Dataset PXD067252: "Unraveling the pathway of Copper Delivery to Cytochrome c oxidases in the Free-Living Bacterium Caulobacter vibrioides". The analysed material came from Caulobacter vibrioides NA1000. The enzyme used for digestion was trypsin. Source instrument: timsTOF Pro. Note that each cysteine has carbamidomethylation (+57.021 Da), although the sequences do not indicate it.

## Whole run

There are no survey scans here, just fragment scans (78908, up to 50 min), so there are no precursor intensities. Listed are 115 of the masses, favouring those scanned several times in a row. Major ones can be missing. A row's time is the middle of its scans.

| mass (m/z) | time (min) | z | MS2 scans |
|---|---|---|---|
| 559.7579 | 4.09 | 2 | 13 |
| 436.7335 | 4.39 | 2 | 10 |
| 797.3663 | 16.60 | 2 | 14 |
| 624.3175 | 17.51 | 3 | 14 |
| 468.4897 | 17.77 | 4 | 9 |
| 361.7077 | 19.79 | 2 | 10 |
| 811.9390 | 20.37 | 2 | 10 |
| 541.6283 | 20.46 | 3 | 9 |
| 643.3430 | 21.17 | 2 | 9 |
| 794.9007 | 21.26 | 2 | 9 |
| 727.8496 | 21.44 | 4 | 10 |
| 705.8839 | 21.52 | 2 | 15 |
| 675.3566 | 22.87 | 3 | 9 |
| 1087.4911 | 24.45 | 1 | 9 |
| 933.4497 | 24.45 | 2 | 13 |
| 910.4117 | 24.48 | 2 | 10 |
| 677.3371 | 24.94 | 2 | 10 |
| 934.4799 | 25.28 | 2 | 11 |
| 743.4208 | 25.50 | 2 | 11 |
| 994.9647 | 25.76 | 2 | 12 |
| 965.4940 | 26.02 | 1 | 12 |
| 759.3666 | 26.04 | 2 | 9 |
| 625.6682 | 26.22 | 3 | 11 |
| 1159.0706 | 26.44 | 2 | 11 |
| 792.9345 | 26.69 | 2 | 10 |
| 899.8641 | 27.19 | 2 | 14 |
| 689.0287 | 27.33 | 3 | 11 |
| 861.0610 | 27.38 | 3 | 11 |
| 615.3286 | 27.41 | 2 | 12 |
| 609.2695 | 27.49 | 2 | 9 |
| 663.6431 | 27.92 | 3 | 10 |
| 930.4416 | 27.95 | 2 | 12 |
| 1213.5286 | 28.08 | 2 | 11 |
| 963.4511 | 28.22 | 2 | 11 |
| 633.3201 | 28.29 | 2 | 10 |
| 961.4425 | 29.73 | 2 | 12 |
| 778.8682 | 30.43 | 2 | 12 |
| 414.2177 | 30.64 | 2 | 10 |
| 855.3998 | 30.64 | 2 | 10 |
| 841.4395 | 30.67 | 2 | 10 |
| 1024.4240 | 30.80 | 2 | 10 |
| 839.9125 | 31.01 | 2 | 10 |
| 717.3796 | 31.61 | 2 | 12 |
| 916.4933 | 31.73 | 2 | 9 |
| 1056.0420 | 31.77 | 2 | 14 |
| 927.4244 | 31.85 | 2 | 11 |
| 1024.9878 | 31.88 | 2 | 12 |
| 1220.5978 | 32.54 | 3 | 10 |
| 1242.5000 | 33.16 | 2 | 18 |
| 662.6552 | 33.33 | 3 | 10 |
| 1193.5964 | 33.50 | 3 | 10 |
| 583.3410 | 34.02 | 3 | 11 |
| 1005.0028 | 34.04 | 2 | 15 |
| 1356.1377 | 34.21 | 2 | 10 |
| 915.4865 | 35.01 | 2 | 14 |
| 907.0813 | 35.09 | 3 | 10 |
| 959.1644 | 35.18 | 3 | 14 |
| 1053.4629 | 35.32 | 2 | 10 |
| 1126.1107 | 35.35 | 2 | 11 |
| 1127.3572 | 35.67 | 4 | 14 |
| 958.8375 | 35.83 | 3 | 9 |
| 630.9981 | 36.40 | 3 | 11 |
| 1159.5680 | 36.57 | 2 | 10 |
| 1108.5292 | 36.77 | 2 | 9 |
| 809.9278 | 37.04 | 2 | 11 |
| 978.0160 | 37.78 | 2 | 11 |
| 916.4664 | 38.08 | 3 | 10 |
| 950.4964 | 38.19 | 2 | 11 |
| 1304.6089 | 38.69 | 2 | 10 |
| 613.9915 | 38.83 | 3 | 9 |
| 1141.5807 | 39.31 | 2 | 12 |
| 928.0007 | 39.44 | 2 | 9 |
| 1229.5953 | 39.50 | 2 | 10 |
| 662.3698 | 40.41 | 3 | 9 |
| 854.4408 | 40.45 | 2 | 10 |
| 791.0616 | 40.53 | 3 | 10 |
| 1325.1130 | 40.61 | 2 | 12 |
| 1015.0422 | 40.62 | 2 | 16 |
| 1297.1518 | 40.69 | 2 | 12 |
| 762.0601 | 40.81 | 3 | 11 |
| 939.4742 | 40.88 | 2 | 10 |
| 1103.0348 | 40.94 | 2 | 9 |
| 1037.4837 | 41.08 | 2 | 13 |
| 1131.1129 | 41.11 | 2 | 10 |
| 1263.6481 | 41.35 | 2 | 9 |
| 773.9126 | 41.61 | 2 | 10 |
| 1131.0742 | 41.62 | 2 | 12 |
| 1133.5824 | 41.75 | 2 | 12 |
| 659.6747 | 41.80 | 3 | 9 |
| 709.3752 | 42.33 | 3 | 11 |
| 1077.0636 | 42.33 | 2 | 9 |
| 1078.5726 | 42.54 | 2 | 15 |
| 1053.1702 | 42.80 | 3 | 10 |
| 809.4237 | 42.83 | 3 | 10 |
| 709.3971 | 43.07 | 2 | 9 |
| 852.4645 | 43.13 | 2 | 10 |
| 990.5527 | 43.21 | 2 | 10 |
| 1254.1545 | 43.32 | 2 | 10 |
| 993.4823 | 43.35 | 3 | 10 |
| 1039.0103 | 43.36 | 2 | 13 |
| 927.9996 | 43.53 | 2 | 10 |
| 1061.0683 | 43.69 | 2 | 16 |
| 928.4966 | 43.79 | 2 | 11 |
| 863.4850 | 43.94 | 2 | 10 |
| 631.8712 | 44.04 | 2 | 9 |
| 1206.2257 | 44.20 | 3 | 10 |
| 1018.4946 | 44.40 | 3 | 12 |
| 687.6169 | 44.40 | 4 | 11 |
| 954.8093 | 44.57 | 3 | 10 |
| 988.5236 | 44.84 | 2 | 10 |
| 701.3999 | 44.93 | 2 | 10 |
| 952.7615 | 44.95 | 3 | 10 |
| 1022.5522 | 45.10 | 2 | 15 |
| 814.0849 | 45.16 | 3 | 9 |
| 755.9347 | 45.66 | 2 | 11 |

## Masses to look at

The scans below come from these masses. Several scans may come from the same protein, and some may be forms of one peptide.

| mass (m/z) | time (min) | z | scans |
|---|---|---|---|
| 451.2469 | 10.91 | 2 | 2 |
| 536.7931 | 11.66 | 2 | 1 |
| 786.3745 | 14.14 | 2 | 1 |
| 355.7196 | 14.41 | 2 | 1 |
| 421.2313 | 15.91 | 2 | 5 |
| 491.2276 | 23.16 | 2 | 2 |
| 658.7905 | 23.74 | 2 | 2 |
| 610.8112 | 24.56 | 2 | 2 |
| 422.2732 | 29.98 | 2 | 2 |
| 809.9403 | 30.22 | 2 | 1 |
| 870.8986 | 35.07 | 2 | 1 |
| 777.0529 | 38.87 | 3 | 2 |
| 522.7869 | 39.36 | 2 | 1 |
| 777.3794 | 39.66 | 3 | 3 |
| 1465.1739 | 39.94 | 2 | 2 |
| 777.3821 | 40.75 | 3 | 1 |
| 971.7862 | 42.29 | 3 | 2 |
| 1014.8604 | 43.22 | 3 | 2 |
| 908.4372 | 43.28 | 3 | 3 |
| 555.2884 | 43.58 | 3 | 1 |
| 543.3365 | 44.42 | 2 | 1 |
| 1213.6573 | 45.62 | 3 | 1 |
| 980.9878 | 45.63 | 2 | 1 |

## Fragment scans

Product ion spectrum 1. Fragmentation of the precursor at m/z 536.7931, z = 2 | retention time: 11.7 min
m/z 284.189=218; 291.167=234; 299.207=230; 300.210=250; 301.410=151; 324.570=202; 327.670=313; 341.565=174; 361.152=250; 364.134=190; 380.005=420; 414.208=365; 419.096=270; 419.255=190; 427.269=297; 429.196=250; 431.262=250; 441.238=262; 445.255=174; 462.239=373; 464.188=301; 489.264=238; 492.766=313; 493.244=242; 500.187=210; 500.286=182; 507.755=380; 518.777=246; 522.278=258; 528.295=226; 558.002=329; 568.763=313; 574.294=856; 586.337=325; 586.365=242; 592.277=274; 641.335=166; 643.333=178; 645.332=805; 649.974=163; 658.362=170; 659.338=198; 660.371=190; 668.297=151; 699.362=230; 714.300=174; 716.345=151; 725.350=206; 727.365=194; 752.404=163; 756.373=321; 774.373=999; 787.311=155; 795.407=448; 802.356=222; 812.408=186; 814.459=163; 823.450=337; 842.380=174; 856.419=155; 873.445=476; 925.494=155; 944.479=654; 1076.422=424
Peptide call: KAVEAEAAQR (confidence 99%)
Annotated peaks:
m/z 299.207: b3+
m/z 429.196: int VEAE
m/z 445.255: y4+
m/z 574.294: y5+
m/z 645.332: y6+
m/z 699.362: b7+
m/z 752.404: b8-H2O+
m/z 756.373: y7-H2O+
m/z 774.373: y7+
m/z 856.419: y8-NH3+
m/z 873.445: y8+
m/z 944.479: y9+

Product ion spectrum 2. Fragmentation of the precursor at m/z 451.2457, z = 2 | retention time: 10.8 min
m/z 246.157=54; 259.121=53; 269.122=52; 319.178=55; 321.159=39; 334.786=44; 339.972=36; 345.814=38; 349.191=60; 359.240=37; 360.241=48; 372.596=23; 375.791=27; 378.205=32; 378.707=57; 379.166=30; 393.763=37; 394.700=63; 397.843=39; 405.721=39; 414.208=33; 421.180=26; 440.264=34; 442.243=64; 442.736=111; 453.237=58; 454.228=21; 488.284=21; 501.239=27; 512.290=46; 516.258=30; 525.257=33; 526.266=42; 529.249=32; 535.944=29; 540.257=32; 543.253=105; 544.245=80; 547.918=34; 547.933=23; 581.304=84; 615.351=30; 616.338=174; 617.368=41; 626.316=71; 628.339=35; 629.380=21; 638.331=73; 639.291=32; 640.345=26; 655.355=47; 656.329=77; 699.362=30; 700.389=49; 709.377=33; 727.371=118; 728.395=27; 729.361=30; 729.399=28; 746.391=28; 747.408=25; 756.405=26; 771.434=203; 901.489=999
Peptide call: ERQEIAR (confidence 98%)
Annotated peaks:
m/z 246.157: y2+
m/z 269.122: b2-NH3+
m/z 359.240: y3+
m/z 378.205: y6-NH3++
m/z 414.208: b3+
m/z 442.243: parent-H2O++
m/z 442.736: parent-NH3++
m/z 488.284: y4+
m/z 543.253: b4+
m/z 616.338: y5+
m/z 628.339: a5+
m/z 638.331: b5-H2O+
m/z 656.329: b5+
m/z 727.371: b6+
m/z 901.489: parent+

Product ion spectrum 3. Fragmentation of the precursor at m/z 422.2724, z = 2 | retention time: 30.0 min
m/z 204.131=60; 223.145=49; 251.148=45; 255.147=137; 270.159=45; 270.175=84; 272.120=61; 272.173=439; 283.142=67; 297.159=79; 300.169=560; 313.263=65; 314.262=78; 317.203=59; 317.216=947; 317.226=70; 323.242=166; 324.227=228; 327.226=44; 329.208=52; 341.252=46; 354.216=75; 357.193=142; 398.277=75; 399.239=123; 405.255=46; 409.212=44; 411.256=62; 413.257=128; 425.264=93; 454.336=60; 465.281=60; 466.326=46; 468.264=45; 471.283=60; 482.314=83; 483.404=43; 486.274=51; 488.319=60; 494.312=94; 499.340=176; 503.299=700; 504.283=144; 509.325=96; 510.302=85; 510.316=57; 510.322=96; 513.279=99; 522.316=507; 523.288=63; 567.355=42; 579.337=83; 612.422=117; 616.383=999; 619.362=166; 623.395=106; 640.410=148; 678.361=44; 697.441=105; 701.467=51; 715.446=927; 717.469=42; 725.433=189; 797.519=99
Peptide call: KVLWLGK (confidence 90%)
Annotated peaks:
m/z 204.131: y2+
m/z 272.173: int LW-CO
m/z 300.169: int LW
m/z 313.263: a3+
m/z 317.216: y3+
m/z 323.242: b3-H2O+
m/z 324.227: b3-NH3+
m/z 341.252: b3+
m/z 357.193: int WLG
m/z 399.239: int VLW
m/z 486.274: y4-NH3+
m/z 503.299: y4+
m/z 509.325: b4-H2O+
m/z 510.302: b4-NH3+
m/z 612.422: a5+
m/z 616.383: y5+
m/z 623.395: b5-NH3+
m/z 640.410: b5+
m/z 697.441: b6+
m/z 715.446: y6+

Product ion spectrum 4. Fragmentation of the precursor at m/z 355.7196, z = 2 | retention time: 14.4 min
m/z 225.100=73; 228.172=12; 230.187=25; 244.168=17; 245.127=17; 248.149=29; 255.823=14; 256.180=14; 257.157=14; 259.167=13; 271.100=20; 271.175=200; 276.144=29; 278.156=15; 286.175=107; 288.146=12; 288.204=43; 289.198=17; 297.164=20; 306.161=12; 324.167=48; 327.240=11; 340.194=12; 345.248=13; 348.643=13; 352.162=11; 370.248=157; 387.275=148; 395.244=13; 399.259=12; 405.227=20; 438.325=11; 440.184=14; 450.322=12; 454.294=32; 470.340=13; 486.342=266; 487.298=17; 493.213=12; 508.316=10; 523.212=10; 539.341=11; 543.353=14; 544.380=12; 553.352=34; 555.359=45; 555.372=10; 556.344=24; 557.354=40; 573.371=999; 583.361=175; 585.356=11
Peptide call: not identified

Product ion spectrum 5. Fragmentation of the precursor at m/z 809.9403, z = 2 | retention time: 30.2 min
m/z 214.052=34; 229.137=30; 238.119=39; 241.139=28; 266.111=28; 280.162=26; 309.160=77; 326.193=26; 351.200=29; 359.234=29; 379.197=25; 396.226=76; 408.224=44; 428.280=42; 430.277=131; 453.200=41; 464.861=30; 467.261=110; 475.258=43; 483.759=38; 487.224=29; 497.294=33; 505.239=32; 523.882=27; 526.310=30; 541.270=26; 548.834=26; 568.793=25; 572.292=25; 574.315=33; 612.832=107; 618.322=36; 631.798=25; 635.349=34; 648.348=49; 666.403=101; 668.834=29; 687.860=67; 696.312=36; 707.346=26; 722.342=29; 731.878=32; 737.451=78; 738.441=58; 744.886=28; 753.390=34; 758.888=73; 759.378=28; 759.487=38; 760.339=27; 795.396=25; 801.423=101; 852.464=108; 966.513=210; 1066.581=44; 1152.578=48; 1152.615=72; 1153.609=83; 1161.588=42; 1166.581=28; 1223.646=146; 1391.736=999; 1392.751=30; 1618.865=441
Peptide call: LNPAASVNDAHVALAR (confidence 99%)
Annotated peaks:
m/z 359.234: y3+
m/z 379.197: b4-NH3+
m/z 396.226: b4+
m/z 430.277: y4+
m/z 467.261: b5+
m/z 483.759: y9++
m/z 635.349: b7-H2O+
m/z 666.403: y6+
m/z 687.860: y14-NH3++
m/z 737.451: y7+
m/z 744.886: y15-NH3++
m/z 753.390: y15++
m/z 801.423: parent-NH3++
m/z 852.464: y8+
m/z 966.513: y9+
m/z 1152.615: y11+
m/z 1153.609: y11+ isotope
m/z 1223.646: y12+
m/z 1391.736: y14+
m/z 1618.865: parent+

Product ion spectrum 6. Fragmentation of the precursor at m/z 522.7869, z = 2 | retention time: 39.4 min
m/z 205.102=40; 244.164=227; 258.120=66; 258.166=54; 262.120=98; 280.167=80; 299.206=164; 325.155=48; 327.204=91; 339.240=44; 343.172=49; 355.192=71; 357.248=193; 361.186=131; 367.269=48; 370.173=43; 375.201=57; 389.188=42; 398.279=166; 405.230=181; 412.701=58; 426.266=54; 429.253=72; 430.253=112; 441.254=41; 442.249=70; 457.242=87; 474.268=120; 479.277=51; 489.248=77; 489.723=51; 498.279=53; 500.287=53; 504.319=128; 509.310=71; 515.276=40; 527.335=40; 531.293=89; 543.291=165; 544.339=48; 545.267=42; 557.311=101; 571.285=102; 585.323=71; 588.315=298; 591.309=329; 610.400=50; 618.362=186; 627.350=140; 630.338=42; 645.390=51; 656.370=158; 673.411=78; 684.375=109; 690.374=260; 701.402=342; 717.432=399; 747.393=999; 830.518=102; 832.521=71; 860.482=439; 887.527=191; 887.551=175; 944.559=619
Peptide call: SPLGVWVMR (confidence 99%)
Annotated peaks:
m/z 280.167: b3-H2O+
m/z 355.192: b4+
m/z 405.230: y3+
m/z 479.277: y8++
m/z 591.309: y4+
m/z 690.374: y5+
m/z 747.393: y6+
m/z 860.482: y7+
Likely interfering peptide: VGGLVNFIPK, charge 2, m/z 522.32; its peaks: y2+ 244.164, b4+ 327.204, y3+ 357.248, y4+ 504.319, y5+ 618.362, y6+ 717.432, y7+ 830.518, y9+ 944.559

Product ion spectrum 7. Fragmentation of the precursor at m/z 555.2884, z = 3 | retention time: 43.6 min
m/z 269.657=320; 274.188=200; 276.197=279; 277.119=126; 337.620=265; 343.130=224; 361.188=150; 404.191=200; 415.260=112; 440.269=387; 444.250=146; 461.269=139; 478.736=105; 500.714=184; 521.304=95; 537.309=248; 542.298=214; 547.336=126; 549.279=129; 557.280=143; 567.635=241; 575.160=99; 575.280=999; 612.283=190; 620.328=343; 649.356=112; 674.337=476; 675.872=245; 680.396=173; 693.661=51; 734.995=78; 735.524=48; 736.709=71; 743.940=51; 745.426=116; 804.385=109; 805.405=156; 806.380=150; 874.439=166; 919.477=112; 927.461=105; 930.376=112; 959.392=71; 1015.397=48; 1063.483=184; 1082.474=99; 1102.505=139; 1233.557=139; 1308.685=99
Peptide call: LYLTEVAAEVEGDVR (confidence 90%)
Annotated peaks:
m/z 274.188: y2+
m/z 549.279: parent-H2O+++
m/z 575.280: y5+
m/z 620.328: b5+
m/z 674.337: y6+
m/z 874.439: y8+
m/z 927.461: y9-H2O+

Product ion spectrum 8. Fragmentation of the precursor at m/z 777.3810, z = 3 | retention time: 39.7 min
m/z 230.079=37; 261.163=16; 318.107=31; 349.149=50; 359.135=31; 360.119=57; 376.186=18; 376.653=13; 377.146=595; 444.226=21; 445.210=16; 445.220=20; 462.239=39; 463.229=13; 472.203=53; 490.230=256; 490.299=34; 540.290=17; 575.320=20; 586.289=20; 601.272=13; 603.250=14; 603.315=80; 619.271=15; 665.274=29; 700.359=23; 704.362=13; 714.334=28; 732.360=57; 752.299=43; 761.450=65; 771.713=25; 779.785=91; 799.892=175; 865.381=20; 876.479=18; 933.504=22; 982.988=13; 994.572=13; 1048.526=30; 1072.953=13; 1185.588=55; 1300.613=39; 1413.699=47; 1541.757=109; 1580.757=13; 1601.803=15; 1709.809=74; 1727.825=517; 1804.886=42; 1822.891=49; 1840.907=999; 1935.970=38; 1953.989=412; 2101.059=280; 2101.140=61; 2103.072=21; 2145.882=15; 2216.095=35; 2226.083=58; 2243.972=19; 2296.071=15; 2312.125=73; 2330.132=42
Peptide call: NDFILEGGALDHDGN(deam)GTILTTR (confidence 99%)
Annotated peaks:
m/z 230.079: b2+
m/z 349.149: a3+
m/z 359.135: b3-H2O+
m/z 360.119: b3-NH3+
m/z 376.186: int DFI
m/z 377.146: b3+
m/z 462.239: a4+
m/z 490.230: b4+
m/z 490.299: y4+
m/z 575.320: a5+
m/z 586.289: b5-NH3+
m/z 603.315: b5+
m/z 704.362: a6+
m/z 732.360: b6+
m/z 761.450: y7+
m/z 771.713: parent-NH3+++
m/z 799.892: y16++
m/z 876.479: y8+
m/z 933.504: y9+
m/z 1048.526: y10+
m/z 1185.588: y11+
m/z 1300.613: y12+
m/z 1413.699: y13+
m/z 1541.757: y15+
m/z 1580.757: y16-H2O+
m/z 1709.809: y17-H2O+
m/z 1727.825: y17+
m/z 1822.891: y18-H2O+
m/z 1840.907: y18+
m/z 1935.970: y19-H2O+
m/z 1953.989: y19+
m/z 2101.059: y20+
m/z 2216.095: y21+
m/z 2330.132: parent+

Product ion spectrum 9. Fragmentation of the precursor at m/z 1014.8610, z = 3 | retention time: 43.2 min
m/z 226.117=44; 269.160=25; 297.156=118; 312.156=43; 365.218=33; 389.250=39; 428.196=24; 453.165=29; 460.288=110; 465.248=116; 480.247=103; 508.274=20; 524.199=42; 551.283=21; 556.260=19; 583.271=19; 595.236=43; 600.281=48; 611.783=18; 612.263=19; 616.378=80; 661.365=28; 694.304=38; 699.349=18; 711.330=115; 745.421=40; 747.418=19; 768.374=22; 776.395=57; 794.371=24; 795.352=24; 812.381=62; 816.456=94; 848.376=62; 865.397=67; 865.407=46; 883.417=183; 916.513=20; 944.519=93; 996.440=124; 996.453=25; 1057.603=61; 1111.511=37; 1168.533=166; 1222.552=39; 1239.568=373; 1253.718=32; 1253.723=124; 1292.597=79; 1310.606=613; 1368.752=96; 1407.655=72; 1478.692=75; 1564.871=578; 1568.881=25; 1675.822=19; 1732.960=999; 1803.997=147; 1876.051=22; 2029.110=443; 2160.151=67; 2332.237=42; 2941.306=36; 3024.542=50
Peptide call: QPEDAAVTAMPGAAPAPVDPVLQAEGVATLR (confidence 99%)
Annotated peaks:
m/z 226.117: b2+
m/z 297.156: int PGAA
m/z 312.156: int PVD
m/z 365.218: int PAPV
m/z 389.250: y3+
m/z 453.165: b4-NH3+
m/z 460.288: y4+
m/z 465.248: int PGAAPA
m/z 480.247: int PAPVD
m/z 508.274: int PVDPV
m/z 524.199: b5-NH3+
m/z 583.271: int PEDAAV
m/z 595.236: b6-NH3+
m/z 612.263: b6+
m/z 616.378: y6+
m/z 694.304: b7-NH3+
m/z 711.330: b7+
m/z 745.421: y7+
m/z 794.371: b8-H2O+
m/z 795.352: b8-NH3+
m/z 812.381: b8+
m/z 816.456: y8+
m/z 865.407: b9-H2O+
m/z 883.417: b9+
m/z 944.519: y9+
m/z 996.440: b10-H2O+
m/z 1057.603: y10+
m/z 1111.511: b11+
m/z 1168.533: b12+
m/z 1222.552: b13-NH3+
m/z 1239.568: b13+
m/z 1253.723: y12+
m/z 1292.597: b14-H2O+
m/z 1310.606: b14+
m/z 1368.752: y13+
m/z 1407.655: b15+
m/z 1478.692: b16+
m/z 1564.871: y15+
m/z 1732.960: y17+
m/z 1803.997: y18+
m/z 2029.110: y21+
m/z 2160.151: y22+
m/z 2332.237: y24+

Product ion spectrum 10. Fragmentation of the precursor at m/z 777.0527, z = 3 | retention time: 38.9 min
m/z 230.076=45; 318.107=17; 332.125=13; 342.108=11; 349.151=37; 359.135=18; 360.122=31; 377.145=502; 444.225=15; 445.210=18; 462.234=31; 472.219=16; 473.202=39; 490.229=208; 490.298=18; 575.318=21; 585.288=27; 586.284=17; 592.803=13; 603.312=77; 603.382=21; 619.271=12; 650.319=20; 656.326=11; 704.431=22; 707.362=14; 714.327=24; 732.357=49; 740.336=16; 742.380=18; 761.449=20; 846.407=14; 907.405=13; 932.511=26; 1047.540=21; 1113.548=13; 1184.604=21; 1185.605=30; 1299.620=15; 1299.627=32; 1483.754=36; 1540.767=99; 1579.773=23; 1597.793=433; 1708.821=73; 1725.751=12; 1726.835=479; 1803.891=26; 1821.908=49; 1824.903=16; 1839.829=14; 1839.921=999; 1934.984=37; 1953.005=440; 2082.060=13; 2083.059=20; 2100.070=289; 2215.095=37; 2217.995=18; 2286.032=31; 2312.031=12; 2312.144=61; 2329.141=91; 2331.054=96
Compared with scan 8, this peptide measures about 0.98 Da lighter. Shared peaks include scan 8's b2+, b3+, b4+, b5+, b6+, y4+ and y7+. Moved by the same mass: that scan's y9+ to 932.511, y10+ to 1047.540, y11+ to 1184.604, y12+ to 1299.627, y15+ to 1540.767.
Peptide call: NDFILEGGALDHDGNGTILTTR (confidence 99%)
Annotated peaks:
m/z 230.076: b2+
m/z 349.151: a3+
m/z 359.135: b3-H2O+
m/z 360.122: b3-NH3+
m/z 377.145: b3+
m/z 462.234: a4+
m/z 472.219: b4-H2O+
m/z 473.202: b4-NH3+
m/z 490.229: b4+
m/z 490.298: y4+
m/z 575.318: a5+
m/z 586.284: b5-NH3+
m/z 592.803: y11++
m/z 603.312: b5+
m/z 603.382: y5+
m/z 650.319: y12++
m/z 704.431: y6+
m/z 732.357: b6+
m/z 742.380: y14++
m/z 761.449: y7+
m/z 846.407: b8+
m/z 932.511: y9+
m/z 1047.540: y10+
m/z 1184.604: y11+
m/z 1185.605: y11+ isotope
m/z 1299.627: y12+
m/z 1483.754: y14+
m/z 1540.767: y15+
m/z 1579.773: y16-H2O+
m/z 1597.793: y16+
m/z 1708.821: y17-H2O+
m/z 1726.835: y17+
m/z 1821.908: y18-H2O+
m/z 1839.921: y18+
m/z 1934.984: y19-H2O+
m/z 1953.005: y19+
m/z 2082.060: y20-H2O+
m/z 2083.059: y20-NH3+
m/z 2100.070: y20+
m/z 2215.095: y21+
m/z 2329.141: parent+

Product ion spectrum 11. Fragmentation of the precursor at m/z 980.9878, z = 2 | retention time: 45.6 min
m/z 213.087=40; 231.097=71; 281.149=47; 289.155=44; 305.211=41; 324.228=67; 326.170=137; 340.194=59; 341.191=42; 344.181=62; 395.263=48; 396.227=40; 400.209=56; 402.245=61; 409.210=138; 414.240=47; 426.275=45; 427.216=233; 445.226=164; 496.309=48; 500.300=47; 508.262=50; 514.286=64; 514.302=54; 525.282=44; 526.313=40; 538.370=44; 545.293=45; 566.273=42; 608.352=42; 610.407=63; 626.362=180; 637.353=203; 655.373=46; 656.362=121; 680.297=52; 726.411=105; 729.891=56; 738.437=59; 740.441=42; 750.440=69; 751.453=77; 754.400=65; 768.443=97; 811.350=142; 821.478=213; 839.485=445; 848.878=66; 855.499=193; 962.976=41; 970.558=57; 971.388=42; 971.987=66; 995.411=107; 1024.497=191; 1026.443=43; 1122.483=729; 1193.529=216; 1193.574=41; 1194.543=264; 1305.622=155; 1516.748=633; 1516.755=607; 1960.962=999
Peptide call: ETLTPLLAPDVMDNFER (confidence 99%)
Annotated peaks:
m/z 213.087: b2-H2O+
m/z 231.097: b2+
m/z 324.228: int PLL
m/z 326.170: b3-H2O+
m/z 344.181: b3+
m/z 395.263: int PLLA
m/z 427.216: b4-H2O+
m/z 445.226: b4+
m/z 637.353: b6-H2O+
m/z 655.373: b6+
m/z 680.297: y5+
m/z 750.440: b7-H2O+
m/z 768.443: b7+
m/z 811.350: y6+
m/z 821.478: b8-H2O+
m/z 839.485: b8+
m/z 971.987: parent-H2O++
m/z 1122.483: y9+
m/z 1193.529: y10+
m/z 1516.748: y13+
m/z 1960.962: parent+

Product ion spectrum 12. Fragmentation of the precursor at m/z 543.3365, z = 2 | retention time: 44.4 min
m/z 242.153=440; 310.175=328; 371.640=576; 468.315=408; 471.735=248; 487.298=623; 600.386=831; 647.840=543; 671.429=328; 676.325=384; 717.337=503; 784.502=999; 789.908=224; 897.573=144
Peptide call: STLLALIAGAR (confidence 99%)
Annotated peaks:
m/z 487.298: y5+
m/z 600.386: y6+
m/z 671.429: y7+
m/z 784.502: y8+
m/z 897.573: y9+

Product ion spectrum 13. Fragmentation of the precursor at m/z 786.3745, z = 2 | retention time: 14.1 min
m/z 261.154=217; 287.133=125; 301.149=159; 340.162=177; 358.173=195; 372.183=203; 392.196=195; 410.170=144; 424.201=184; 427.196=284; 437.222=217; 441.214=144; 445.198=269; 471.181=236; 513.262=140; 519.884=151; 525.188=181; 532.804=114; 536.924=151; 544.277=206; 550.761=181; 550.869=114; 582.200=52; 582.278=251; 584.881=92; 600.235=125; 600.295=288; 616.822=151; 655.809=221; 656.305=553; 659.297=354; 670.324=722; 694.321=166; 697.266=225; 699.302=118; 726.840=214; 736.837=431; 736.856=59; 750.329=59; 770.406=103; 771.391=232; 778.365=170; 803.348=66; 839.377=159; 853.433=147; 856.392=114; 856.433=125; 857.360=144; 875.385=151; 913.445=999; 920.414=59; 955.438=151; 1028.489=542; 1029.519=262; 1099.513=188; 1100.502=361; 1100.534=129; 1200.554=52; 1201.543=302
Peptide call: VSGQTADGSVASAHER (confidence 99%)
Annotated peaks:
m/z 287.133: y2-NH3+
m/z 301.149: int QTA
m/z 358.173: int GQTA
m/z 372.183: b4+
m/z 424.201: y3-NH3+
m/z 441.214: y3+
m/z 544.277: b6+
m/z 655.809: y13-H2O++
m/z 656.305: y13-NH3++
m/z 659.297: b7+
m/z 670.324: y6+
m/z 699.302: b8-NH3+
m/z 736.837: y15++
m/z 803.348: b9+
m/z 856.433: y8+
m/z 913.445: y9+
m/z 955.438: b11-H2O+
m/z 1028.489: y10+
m/z 1099.513: y11+
m/z 1200.554: y12+

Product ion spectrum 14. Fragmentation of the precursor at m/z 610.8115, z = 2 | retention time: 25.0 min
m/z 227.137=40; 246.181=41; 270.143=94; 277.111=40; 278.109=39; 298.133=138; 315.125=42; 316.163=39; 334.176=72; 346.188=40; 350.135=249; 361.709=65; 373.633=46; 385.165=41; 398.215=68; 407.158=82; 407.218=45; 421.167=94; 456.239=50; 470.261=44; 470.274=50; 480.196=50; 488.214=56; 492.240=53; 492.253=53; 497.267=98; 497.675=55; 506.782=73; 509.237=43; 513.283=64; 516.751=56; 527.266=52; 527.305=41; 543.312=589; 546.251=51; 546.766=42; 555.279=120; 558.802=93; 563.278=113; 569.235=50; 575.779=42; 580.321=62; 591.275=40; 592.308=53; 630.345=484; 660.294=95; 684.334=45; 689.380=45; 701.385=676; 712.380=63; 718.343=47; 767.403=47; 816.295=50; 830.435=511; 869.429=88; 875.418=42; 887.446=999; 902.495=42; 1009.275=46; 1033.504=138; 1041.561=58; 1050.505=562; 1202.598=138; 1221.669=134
Peptide call: GIYGEASPAEVK (confidence 99%)
Annotated peaks:
m/z 246.181: y2+
m/z 316.163: b3-H2O+
m/z 334.176: b3+
m/z 350.135: int YGE
m/z 516.751: y10-H2O++
m/z 543.312: y5+
m/z 563.278: a6+
m/z 591.275: b6+
m/z 630.345: y6+
m/z 660.294: b7-H2O+
m/z 701.385: y7+
m/z 830.435: y8+
m/z 869.429: y9-H2O+
m/z 887.446: y9+
m/z 1050.505: y10+

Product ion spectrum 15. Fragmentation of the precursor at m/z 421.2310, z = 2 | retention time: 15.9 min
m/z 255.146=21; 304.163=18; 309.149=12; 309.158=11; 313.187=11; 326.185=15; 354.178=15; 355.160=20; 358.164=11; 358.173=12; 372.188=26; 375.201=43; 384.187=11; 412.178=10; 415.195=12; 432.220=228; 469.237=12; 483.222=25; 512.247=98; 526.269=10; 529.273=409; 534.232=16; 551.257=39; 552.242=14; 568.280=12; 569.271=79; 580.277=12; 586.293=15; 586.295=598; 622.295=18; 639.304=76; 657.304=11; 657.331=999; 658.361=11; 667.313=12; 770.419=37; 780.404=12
Peptide call: ALAGPGAER (confidence 99%)
Annotated peaks:
m/z 304.163: y2+
m/z 313.187: b4+
m/z 355.160: int PGAE
m/z 358.173: y3-NH3+
m/z 375.201: y3+
m/z 415.195: y4-NH3+
m/z 432.220: y4+
m/z 512.247: y5-NH3+
m/z 529.273: y5+
m/z 568.280: y6-H2O+
m/z 569.271: y6-NH3+
m/z 586.295: y6+
m/z 657.331: y7+
m/z 770.419: y8+

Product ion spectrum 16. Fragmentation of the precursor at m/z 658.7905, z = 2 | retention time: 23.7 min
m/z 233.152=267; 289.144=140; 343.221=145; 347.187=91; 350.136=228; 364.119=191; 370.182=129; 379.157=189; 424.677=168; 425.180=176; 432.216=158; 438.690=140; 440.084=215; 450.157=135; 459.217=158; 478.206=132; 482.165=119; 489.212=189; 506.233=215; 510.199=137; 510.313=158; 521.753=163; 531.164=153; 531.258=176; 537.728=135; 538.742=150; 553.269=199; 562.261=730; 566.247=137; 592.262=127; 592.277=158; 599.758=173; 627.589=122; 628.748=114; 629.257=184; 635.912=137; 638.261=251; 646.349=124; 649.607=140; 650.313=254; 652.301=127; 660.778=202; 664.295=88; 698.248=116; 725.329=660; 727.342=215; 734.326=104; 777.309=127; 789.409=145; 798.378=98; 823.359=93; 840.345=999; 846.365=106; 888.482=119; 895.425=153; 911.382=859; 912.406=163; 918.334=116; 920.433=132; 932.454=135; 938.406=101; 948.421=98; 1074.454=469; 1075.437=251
Peptide call: EIYADYGSADGR (confidence 90%)
Annotated peaks:
m/z 350.136: int YAD
m/z 459.217: b4-H2O+
m/z 537.728: y10++
m/z 562.261: y6+
m/z 592.262: b5+
m/z 725.329: y7+
m/z 840.345: y8+
m/z 911.382: y9+
m/z 1074.454: y10+

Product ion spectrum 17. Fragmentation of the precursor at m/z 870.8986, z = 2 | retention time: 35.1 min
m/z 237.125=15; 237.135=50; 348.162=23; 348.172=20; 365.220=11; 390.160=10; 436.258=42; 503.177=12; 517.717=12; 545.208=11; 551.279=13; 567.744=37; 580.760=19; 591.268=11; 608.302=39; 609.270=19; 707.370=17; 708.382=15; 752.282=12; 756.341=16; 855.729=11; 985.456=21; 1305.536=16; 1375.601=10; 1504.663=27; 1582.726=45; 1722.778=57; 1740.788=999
Peptide call: HVEENFDYVGDAFAK (confidence 99%)
Annotated peaks:
m/z 237.135: b2+
m/z 348.162: b3-H2O+
m/z 365.220: y3+
m/z 436.258: y4+
m/z 517.717: b8++
m/z 551.279: y5+
m/z 591.268: y6-NH3+
m/z 608.302: y6+
m/z 609.270: b5+
m/z 707.370: y7+
m/z 756.341: b6+
m/z 985.456: y9+
m/z 1305.536: b11+
m/z 1375.601: y12+
m/z 1504.663: y13+
m/z 1740.788: parent+

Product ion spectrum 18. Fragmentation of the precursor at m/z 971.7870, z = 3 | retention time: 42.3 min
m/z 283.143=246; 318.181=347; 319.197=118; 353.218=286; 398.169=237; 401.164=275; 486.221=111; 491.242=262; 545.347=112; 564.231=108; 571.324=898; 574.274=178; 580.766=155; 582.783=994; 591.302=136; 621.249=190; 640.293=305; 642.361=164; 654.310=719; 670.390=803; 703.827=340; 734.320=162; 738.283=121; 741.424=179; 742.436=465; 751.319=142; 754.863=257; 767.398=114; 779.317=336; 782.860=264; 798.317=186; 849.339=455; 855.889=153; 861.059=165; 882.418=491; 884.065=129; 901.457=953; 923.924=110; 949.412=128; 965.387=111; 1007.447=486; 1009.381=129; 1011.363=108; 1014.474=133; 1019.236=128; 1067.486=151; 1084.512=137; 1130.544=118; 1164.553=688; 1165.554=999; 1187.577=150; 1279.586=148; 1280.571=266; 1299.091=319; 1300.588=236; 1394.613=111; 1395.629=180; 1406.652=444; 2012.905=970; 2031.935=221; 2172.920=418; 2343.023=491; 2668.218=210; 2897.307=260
Peptide call: FVAPGVVACPMGYGLDDPNADIYGDTAK (confidence 99%)
Annotated peaks:
m/z 318.181: b3+
m/z 319.197: y3+
m/z 353.218: int PGVV
m/z 398.169: int DPNA
m/z 401.164: int GLDD
m/z 491.242: y5+
m/z 571.324: b6+
m/z 574.274: y11-NH3++
m/z 582.783: y11++
m/z 640.293: y12++
m/z 654.310: y6+
m/z 670.390: b7+
m/z 741.424: b8+
m/z 767.398: y7+
m/z 782.860: y15++
m/z 855.889: y16-NH3++
m/z 882.418: y8+
m/z 901.457: b9+
m/z 949.412: y18-H2O++
m/z 1067.486: y10+
m/z 1164.553: y11+
m/z 1279.586: y12+
m/z 1394.613: y13+
m/z 1406.652: b14+
m/z 2012.905: y19+
m/z 2031.935: b20+
m/z 2172.920: y20+
m/z 2343.023: y22+

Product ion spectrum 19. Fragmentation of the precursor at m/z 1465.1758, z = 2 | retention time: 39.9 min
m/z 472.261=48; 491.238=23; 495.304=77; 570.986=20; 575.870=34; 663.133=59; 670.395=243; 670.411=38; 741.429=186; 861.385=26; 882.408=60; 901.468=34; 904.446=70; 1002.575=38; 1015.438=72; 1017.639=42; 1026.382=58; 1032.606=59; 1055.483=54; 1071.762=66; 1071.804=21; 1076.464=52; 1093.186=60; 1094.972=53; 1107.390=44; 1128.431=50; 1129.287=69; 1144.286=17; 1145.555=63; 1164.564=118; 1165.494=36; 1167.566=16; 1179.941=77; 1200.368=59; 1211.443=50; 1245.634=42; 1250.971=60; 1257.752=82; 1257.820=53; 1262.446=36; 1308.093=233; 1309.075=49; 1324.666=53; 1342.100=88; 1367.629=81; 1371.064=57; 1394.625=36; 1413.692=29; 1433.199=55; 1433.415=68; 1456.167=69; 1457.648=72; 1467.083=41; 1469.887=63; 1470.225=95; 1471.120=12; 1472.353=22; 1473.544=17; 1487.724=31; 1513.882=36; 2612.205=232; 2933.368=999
Against scan 18, this peptide measures about 16.00 Da heavier. The peaks in common include that scan's b7+, b8+, b9+, y5+, y8+, y11+ and y13+.
Peptide call: FVAPGVVACPM(ox)GYGLDDPNADIYGDTAK (confidence 90%)
Annotated peaks:
m/z 472.261: b5+
m/z 491.238: y5+
m/z 670.395: b7+
m/z 741.429: b8+
m/z 882.408: y8+
m/z 901.468: b9+
m/z 1094.972: y20++
m/z 1145.555: b11+
m/z 1164.564: y11+
m/z 1342.100: y26++
m/z 1394.625: y13+
m/z 1456.167: parent-H2O++
m/z 2612.205: y25+

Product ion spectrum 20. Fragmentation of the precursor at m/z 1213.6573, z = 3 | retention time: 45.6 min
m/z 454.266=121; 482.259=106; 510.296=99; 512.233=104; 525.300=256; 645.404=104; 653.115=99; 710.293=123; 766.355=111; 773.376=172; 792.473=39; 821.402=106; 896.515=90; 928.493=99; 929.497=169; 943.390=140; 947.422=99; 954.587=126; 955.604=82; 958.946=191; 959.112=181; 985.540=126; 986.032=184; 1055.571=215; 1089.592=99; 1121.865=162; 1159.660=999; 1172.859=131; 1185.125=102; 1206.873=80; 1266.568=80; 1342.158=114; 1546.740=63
Peptide call: TPIAAAPVAPEALAADAPEVLPDDALPPPPQVQGALR (confidence 60%)
Annotated peaks:
m/z 454.266: b5+
m/z 482.259: int PEALA
m/z 512.233: int PDDAL
m/z 525.300: b6+
m/z 1089.592: b12+
m/z 1159.660: y11+

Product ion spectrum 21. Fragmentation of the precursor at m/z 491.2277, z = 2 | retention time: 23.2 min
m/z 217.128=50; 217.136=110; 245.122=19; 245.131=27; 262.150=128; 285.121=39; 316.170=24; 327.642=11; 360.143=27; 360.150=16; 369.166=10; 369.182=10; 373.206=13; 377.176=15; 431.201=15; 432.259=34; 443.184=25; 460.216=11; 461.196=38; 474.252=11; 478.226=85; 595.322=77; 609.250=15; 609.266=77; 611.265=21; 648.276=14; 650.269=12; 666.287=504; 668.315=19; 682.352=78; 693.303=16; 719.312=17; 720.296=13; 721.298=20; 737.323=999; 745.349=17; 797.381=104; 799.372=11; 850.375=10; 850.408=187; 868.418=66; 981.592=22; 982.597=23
Peptide call: MLAGMTDSR (confidence 99%)
Annotated peaks:
m/z 217.136: a2+
m/z 245.122: y2-NH3+
m/z 245.131: b2+
m/z 262.150: y2+
m/z 316.170: b3+
m/z 360.150: y3-NH3+
m/z 369.166: y7++
m/z 377.176: y3+
m/z 460.216: y4-H2O+
m/z 461.196: y4-NH3+
m/z 478.226: y4+
m/z 609.266: y5+
m/z 648.276: y6-H2O+
m/z 666.287: y6+
m/z 719.312: y7-H2O+
m/z 720.296: b7+
m/z 737.323: y7+
m/z 850.408: y8+
Likely interfering peptide: LADSYGISR, charge 2, m/z 491.25; its peaks: y4+ 432.259, y5+ 595.322, y6+ 682.352, y7+ 797.381, y8+ 868.418

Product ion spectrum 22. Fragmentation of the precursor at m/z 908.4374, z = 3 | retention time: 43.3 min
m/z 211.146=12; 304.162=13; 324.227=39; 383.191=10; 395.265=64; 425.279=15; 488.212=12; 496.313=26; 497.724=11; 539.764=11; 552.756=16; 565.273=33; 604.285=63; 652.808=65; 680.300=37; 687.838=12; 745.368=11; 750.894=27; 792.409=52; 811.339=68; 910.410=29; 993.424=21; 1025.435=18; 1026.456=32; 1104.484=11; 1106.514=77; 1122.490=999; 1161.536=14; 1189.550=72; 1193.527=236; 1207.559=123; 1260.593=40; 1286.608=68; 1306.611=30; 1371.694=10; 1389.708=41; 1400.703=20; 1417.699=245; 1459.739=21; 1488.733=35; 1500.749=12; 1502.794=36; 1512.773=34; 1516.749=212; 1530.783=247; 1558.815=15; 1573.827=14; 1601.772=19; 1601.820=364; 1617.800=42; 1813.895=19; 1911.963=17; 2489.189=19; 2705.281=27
Relative to scan 11, this peptide measures about 762.33 Da heavier. Recurring here: that scan's y5+, y6+, y9+, y10+ and y13+. Moved by the same mass: scan 11's b2+ to 993.424 (b9+ here), b3+ to 1106.514 (b10+ here), b4+ to 1207.559 (b11+ here), b6+ to 1417.699 (b13+ here), b7+ to 1530.783 (b14+ here).
Peptide call: AYAEGDRETLTPLLAPDVMDNFER (confidence 99%)
Annotated peaks:
m/z 211.146: int PL
m/z 304.162: y2+
m/z 324.227: int PLL
m/z 383.191: int APDV
m/z 395.265: int PLLA
m/z 425.279: int LTPL
m/z 488.212: b9-H2O++
m/z 565.273: y4+
m/z 604.285: b11++
m/z 652.808: b12++
m/z 680.300: y5+
m/z 792.409: b15-H2O++
m/z 811.339: y6+
m/z 910.410: y7+
m/z 993.424: b9+
m/z 1025.435: y8+
m/z 1104.484: y9-H2O+
m/z 1106.514: b10+
m/z 1122.490: y9+
m/z 1189.550: b11-H2O+
m/z 1193.527: y10+
m/z 1207.559: b11+
m/z 1286.608: b12-H2O+
m/z 1306.611: y11+
m/z 1389.708: a13+
m/z 1417.699: b13+
m/z 1502.794: a14+
m/z 1512.773: b14-H2O+
m/z 1516.749: y13+
m/z 1530.783: b14+
m/z 1573.827: a15+
m/z 1601.820: b15+
m/z 1617.800: y14+
m/z 1813.895: b17+
m/z 2489.189: y22+

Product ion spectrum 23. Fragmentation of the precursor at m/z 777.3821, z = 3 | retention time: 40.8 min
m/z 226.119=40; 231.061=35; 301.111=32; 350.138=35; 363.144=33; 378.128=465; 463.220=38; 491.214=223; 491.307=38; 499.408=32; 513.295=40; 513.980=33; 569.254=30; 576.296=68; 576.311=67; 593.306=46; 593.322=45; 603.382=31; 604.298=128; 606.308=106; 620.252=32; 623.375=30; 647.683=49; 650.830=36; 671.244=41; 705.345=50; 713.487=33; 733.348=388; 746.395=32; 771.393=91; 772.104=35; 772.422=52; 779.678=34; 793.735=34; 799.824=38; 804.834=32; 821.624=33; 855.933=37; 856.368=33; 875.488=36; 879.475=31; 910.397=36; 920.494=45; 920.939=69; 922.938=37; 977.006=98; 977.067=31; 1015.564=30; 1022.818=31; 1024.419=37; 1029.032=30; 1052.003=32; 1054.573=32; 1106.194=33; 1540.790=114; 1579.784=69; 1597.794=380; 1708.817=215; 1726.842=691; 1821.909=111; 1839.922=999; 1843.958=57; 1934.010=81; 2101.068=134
Against scan 10, the neutral mass is about 0.99 Da heavier. Recurring here: scan 10's y5+, y15+, y16+, y17+ and y18+. Shifted by that mass: that scan's b2+ to 231.061, b3+ to 378.128, b4+ to 491.214, b5+ to 604.298, b6+ to 733.348.
Peptide call: N(deam)DFILEGGALDHDGNGTILTTR (confidence 85%)
Annotated peaks:
m/z 231.061: b2+
m/z 350.138: a3+
m/z 378.128: b3+
m/z 463.220: a4+
m/z 491.214: b4+
m/z 603.382: y5+
m/z 604.298: b5+
m/z 705.345: a6+
m/z 733.348: b6+
m/z 875.488: y8+
m/z 977.006: y19++
m/z 1540.790: y15+
m/z 1579.784: y16-H2O+
m/z 1597.794: y16+
m/z 1708.817: y17-H2O+
m/z 1726.842: y17+
m/z 1821.909: y18-H2O+
m/z 1839.922: y18+

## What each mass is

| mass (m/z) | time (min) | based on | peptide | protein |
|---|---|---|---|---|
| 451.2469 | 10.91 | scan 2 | ERQEIAR | ftsL |
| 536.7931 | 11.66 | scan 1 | KAVEAEAAQR | ABC transporter ATP-binding protein (A0A0H3C9N0) |
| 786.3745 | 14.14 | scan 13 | VSGQTADGSVASAHER | Protein-glutamine gamma-glutamyltransferase-like C-terminal domain-containing protein (A0A0H3IA71) |
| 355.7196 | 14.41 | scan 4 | unassigned | - |
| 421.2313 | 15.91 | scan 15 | ALAGPGAER | Porphyromonas-type peptidyl-arginine deiminase (A0A0H3C5E1) |
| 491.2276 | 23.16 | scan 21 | MLAGMTDSR | Porphyromonas-type peptidyl-arginine deiminase (A0A0H3C5E1) |
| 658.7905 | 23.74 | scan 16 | EIYADYGSADGR | Erythromycin esterase family protein (A0A0H3C6M4) |
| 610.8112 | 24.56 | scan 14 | GIYGEASPAEVK | DUF1178 domain-containing protein (A0A0H3C6Q1) |
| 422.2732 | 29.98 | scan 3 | KVLWLGK | Porphyromonas-type peptidyl-arginine deiminase (A0A0H3C5E1) |
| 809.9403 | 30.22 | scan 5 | LNPAASVNDAHVALAR | ABC transporter ATP-binding protein (A0A0H3C9N0) |
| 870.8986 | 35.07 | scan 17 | HVEENFDYVGDAFAK | DUF1178 domain-containing protein (A0A0H3C6Q1) |
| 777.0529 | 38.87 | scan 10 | NDFILEGGALDHDGNGTILTTR | Porphyromonas-type peptidyl-arginine deiminase (A0A0H3C5E1) |
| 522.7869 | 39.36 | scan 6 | SPLGVWVMR | ldtX |
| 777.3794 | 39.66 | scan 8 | NDFILEGGALDHDGN(deam)GTILTTR | Porphyromonas-type peptidyl-arginine deiminase (A0A0H3C5E1) |
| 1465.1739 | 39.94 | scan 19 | FVAPGVVACPM(ox)GYGLDDPNADIYGDTAK | Porphyromonas-type peptidyl-arginine deiminase (A0A0H3C5E1) |
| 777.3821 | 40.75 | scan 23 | N(deam)DFILEGGALDHDGNGTILTTR | Porphyromonas-type peptidyl-arginine deiminase (A0A0H3C5E1) |
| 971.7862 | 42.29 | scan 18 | FVAPGVVACPMGYGLDDPNADIYGDTAK | Porphyromonas-type peptidyl-arginine deiminase (A0A0H3C5E1) |
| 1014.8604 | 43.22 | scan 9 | QPEDAAVTAMPGAAPAPVDPVLQAEGVATLR | Tim44-like domain protein (A0A0H3CE89) |
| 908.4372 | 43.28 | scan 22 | AYAEGDRETLTPLLAPDVMDNFER | Tim44-like domain protein (A0A0H3CE89) |
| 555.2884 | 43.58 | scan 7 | LYLTEVAAEVEGDVR | Dihydrofolate reductase (A0A0H3C9U0) |
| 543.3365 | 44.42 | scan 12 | STLLALIAGAR | ABC transporter ATP-binding protein (A0A0H3C9N0) |
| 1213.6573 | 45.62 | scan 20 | TPIAAAPVAPEALAADAPEVLPDDALPPPPQVQGALR (uncertain) | ftsL, if the peptide is right |
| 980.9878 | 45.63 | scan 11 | ETLTPLLAPDVMDNFER | Tim44-like domain protein (A0A0H3CE89) |

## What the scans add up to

- Scans 1, 5 and 12: 3 peptides of ABC transporter ATP-binding protein (CCNA_02670, A0A0H3C9N0). These scans cover residues 43-53, 226-235 and 423-438 of its 535 residues.
- Scans 3, 8, 10, 15, 18, 19, 21 and 23: 5 peptides of Porphyromonas-type peptidyl-arginine deiminase (CCNA_00211, A0A0H3C5E1). These scans cover residues 43-51, 137-158, 187-193 and 210-246 of its 335 residues.
- Scans 9, 11 and 22: 3 peptides of Tim44-like domain protein (CCNA_03857, A0A0H3CE89). These scans cover residues 34-64 and 89-112 of its 200 residues.
- Scans 14 and 17: 2 peptides of DUF1178 domain-containing protein (CCNA_00870, A0A0H3C6Q1). These scans cover residues 83-97 and 111-122 of its 145 residues.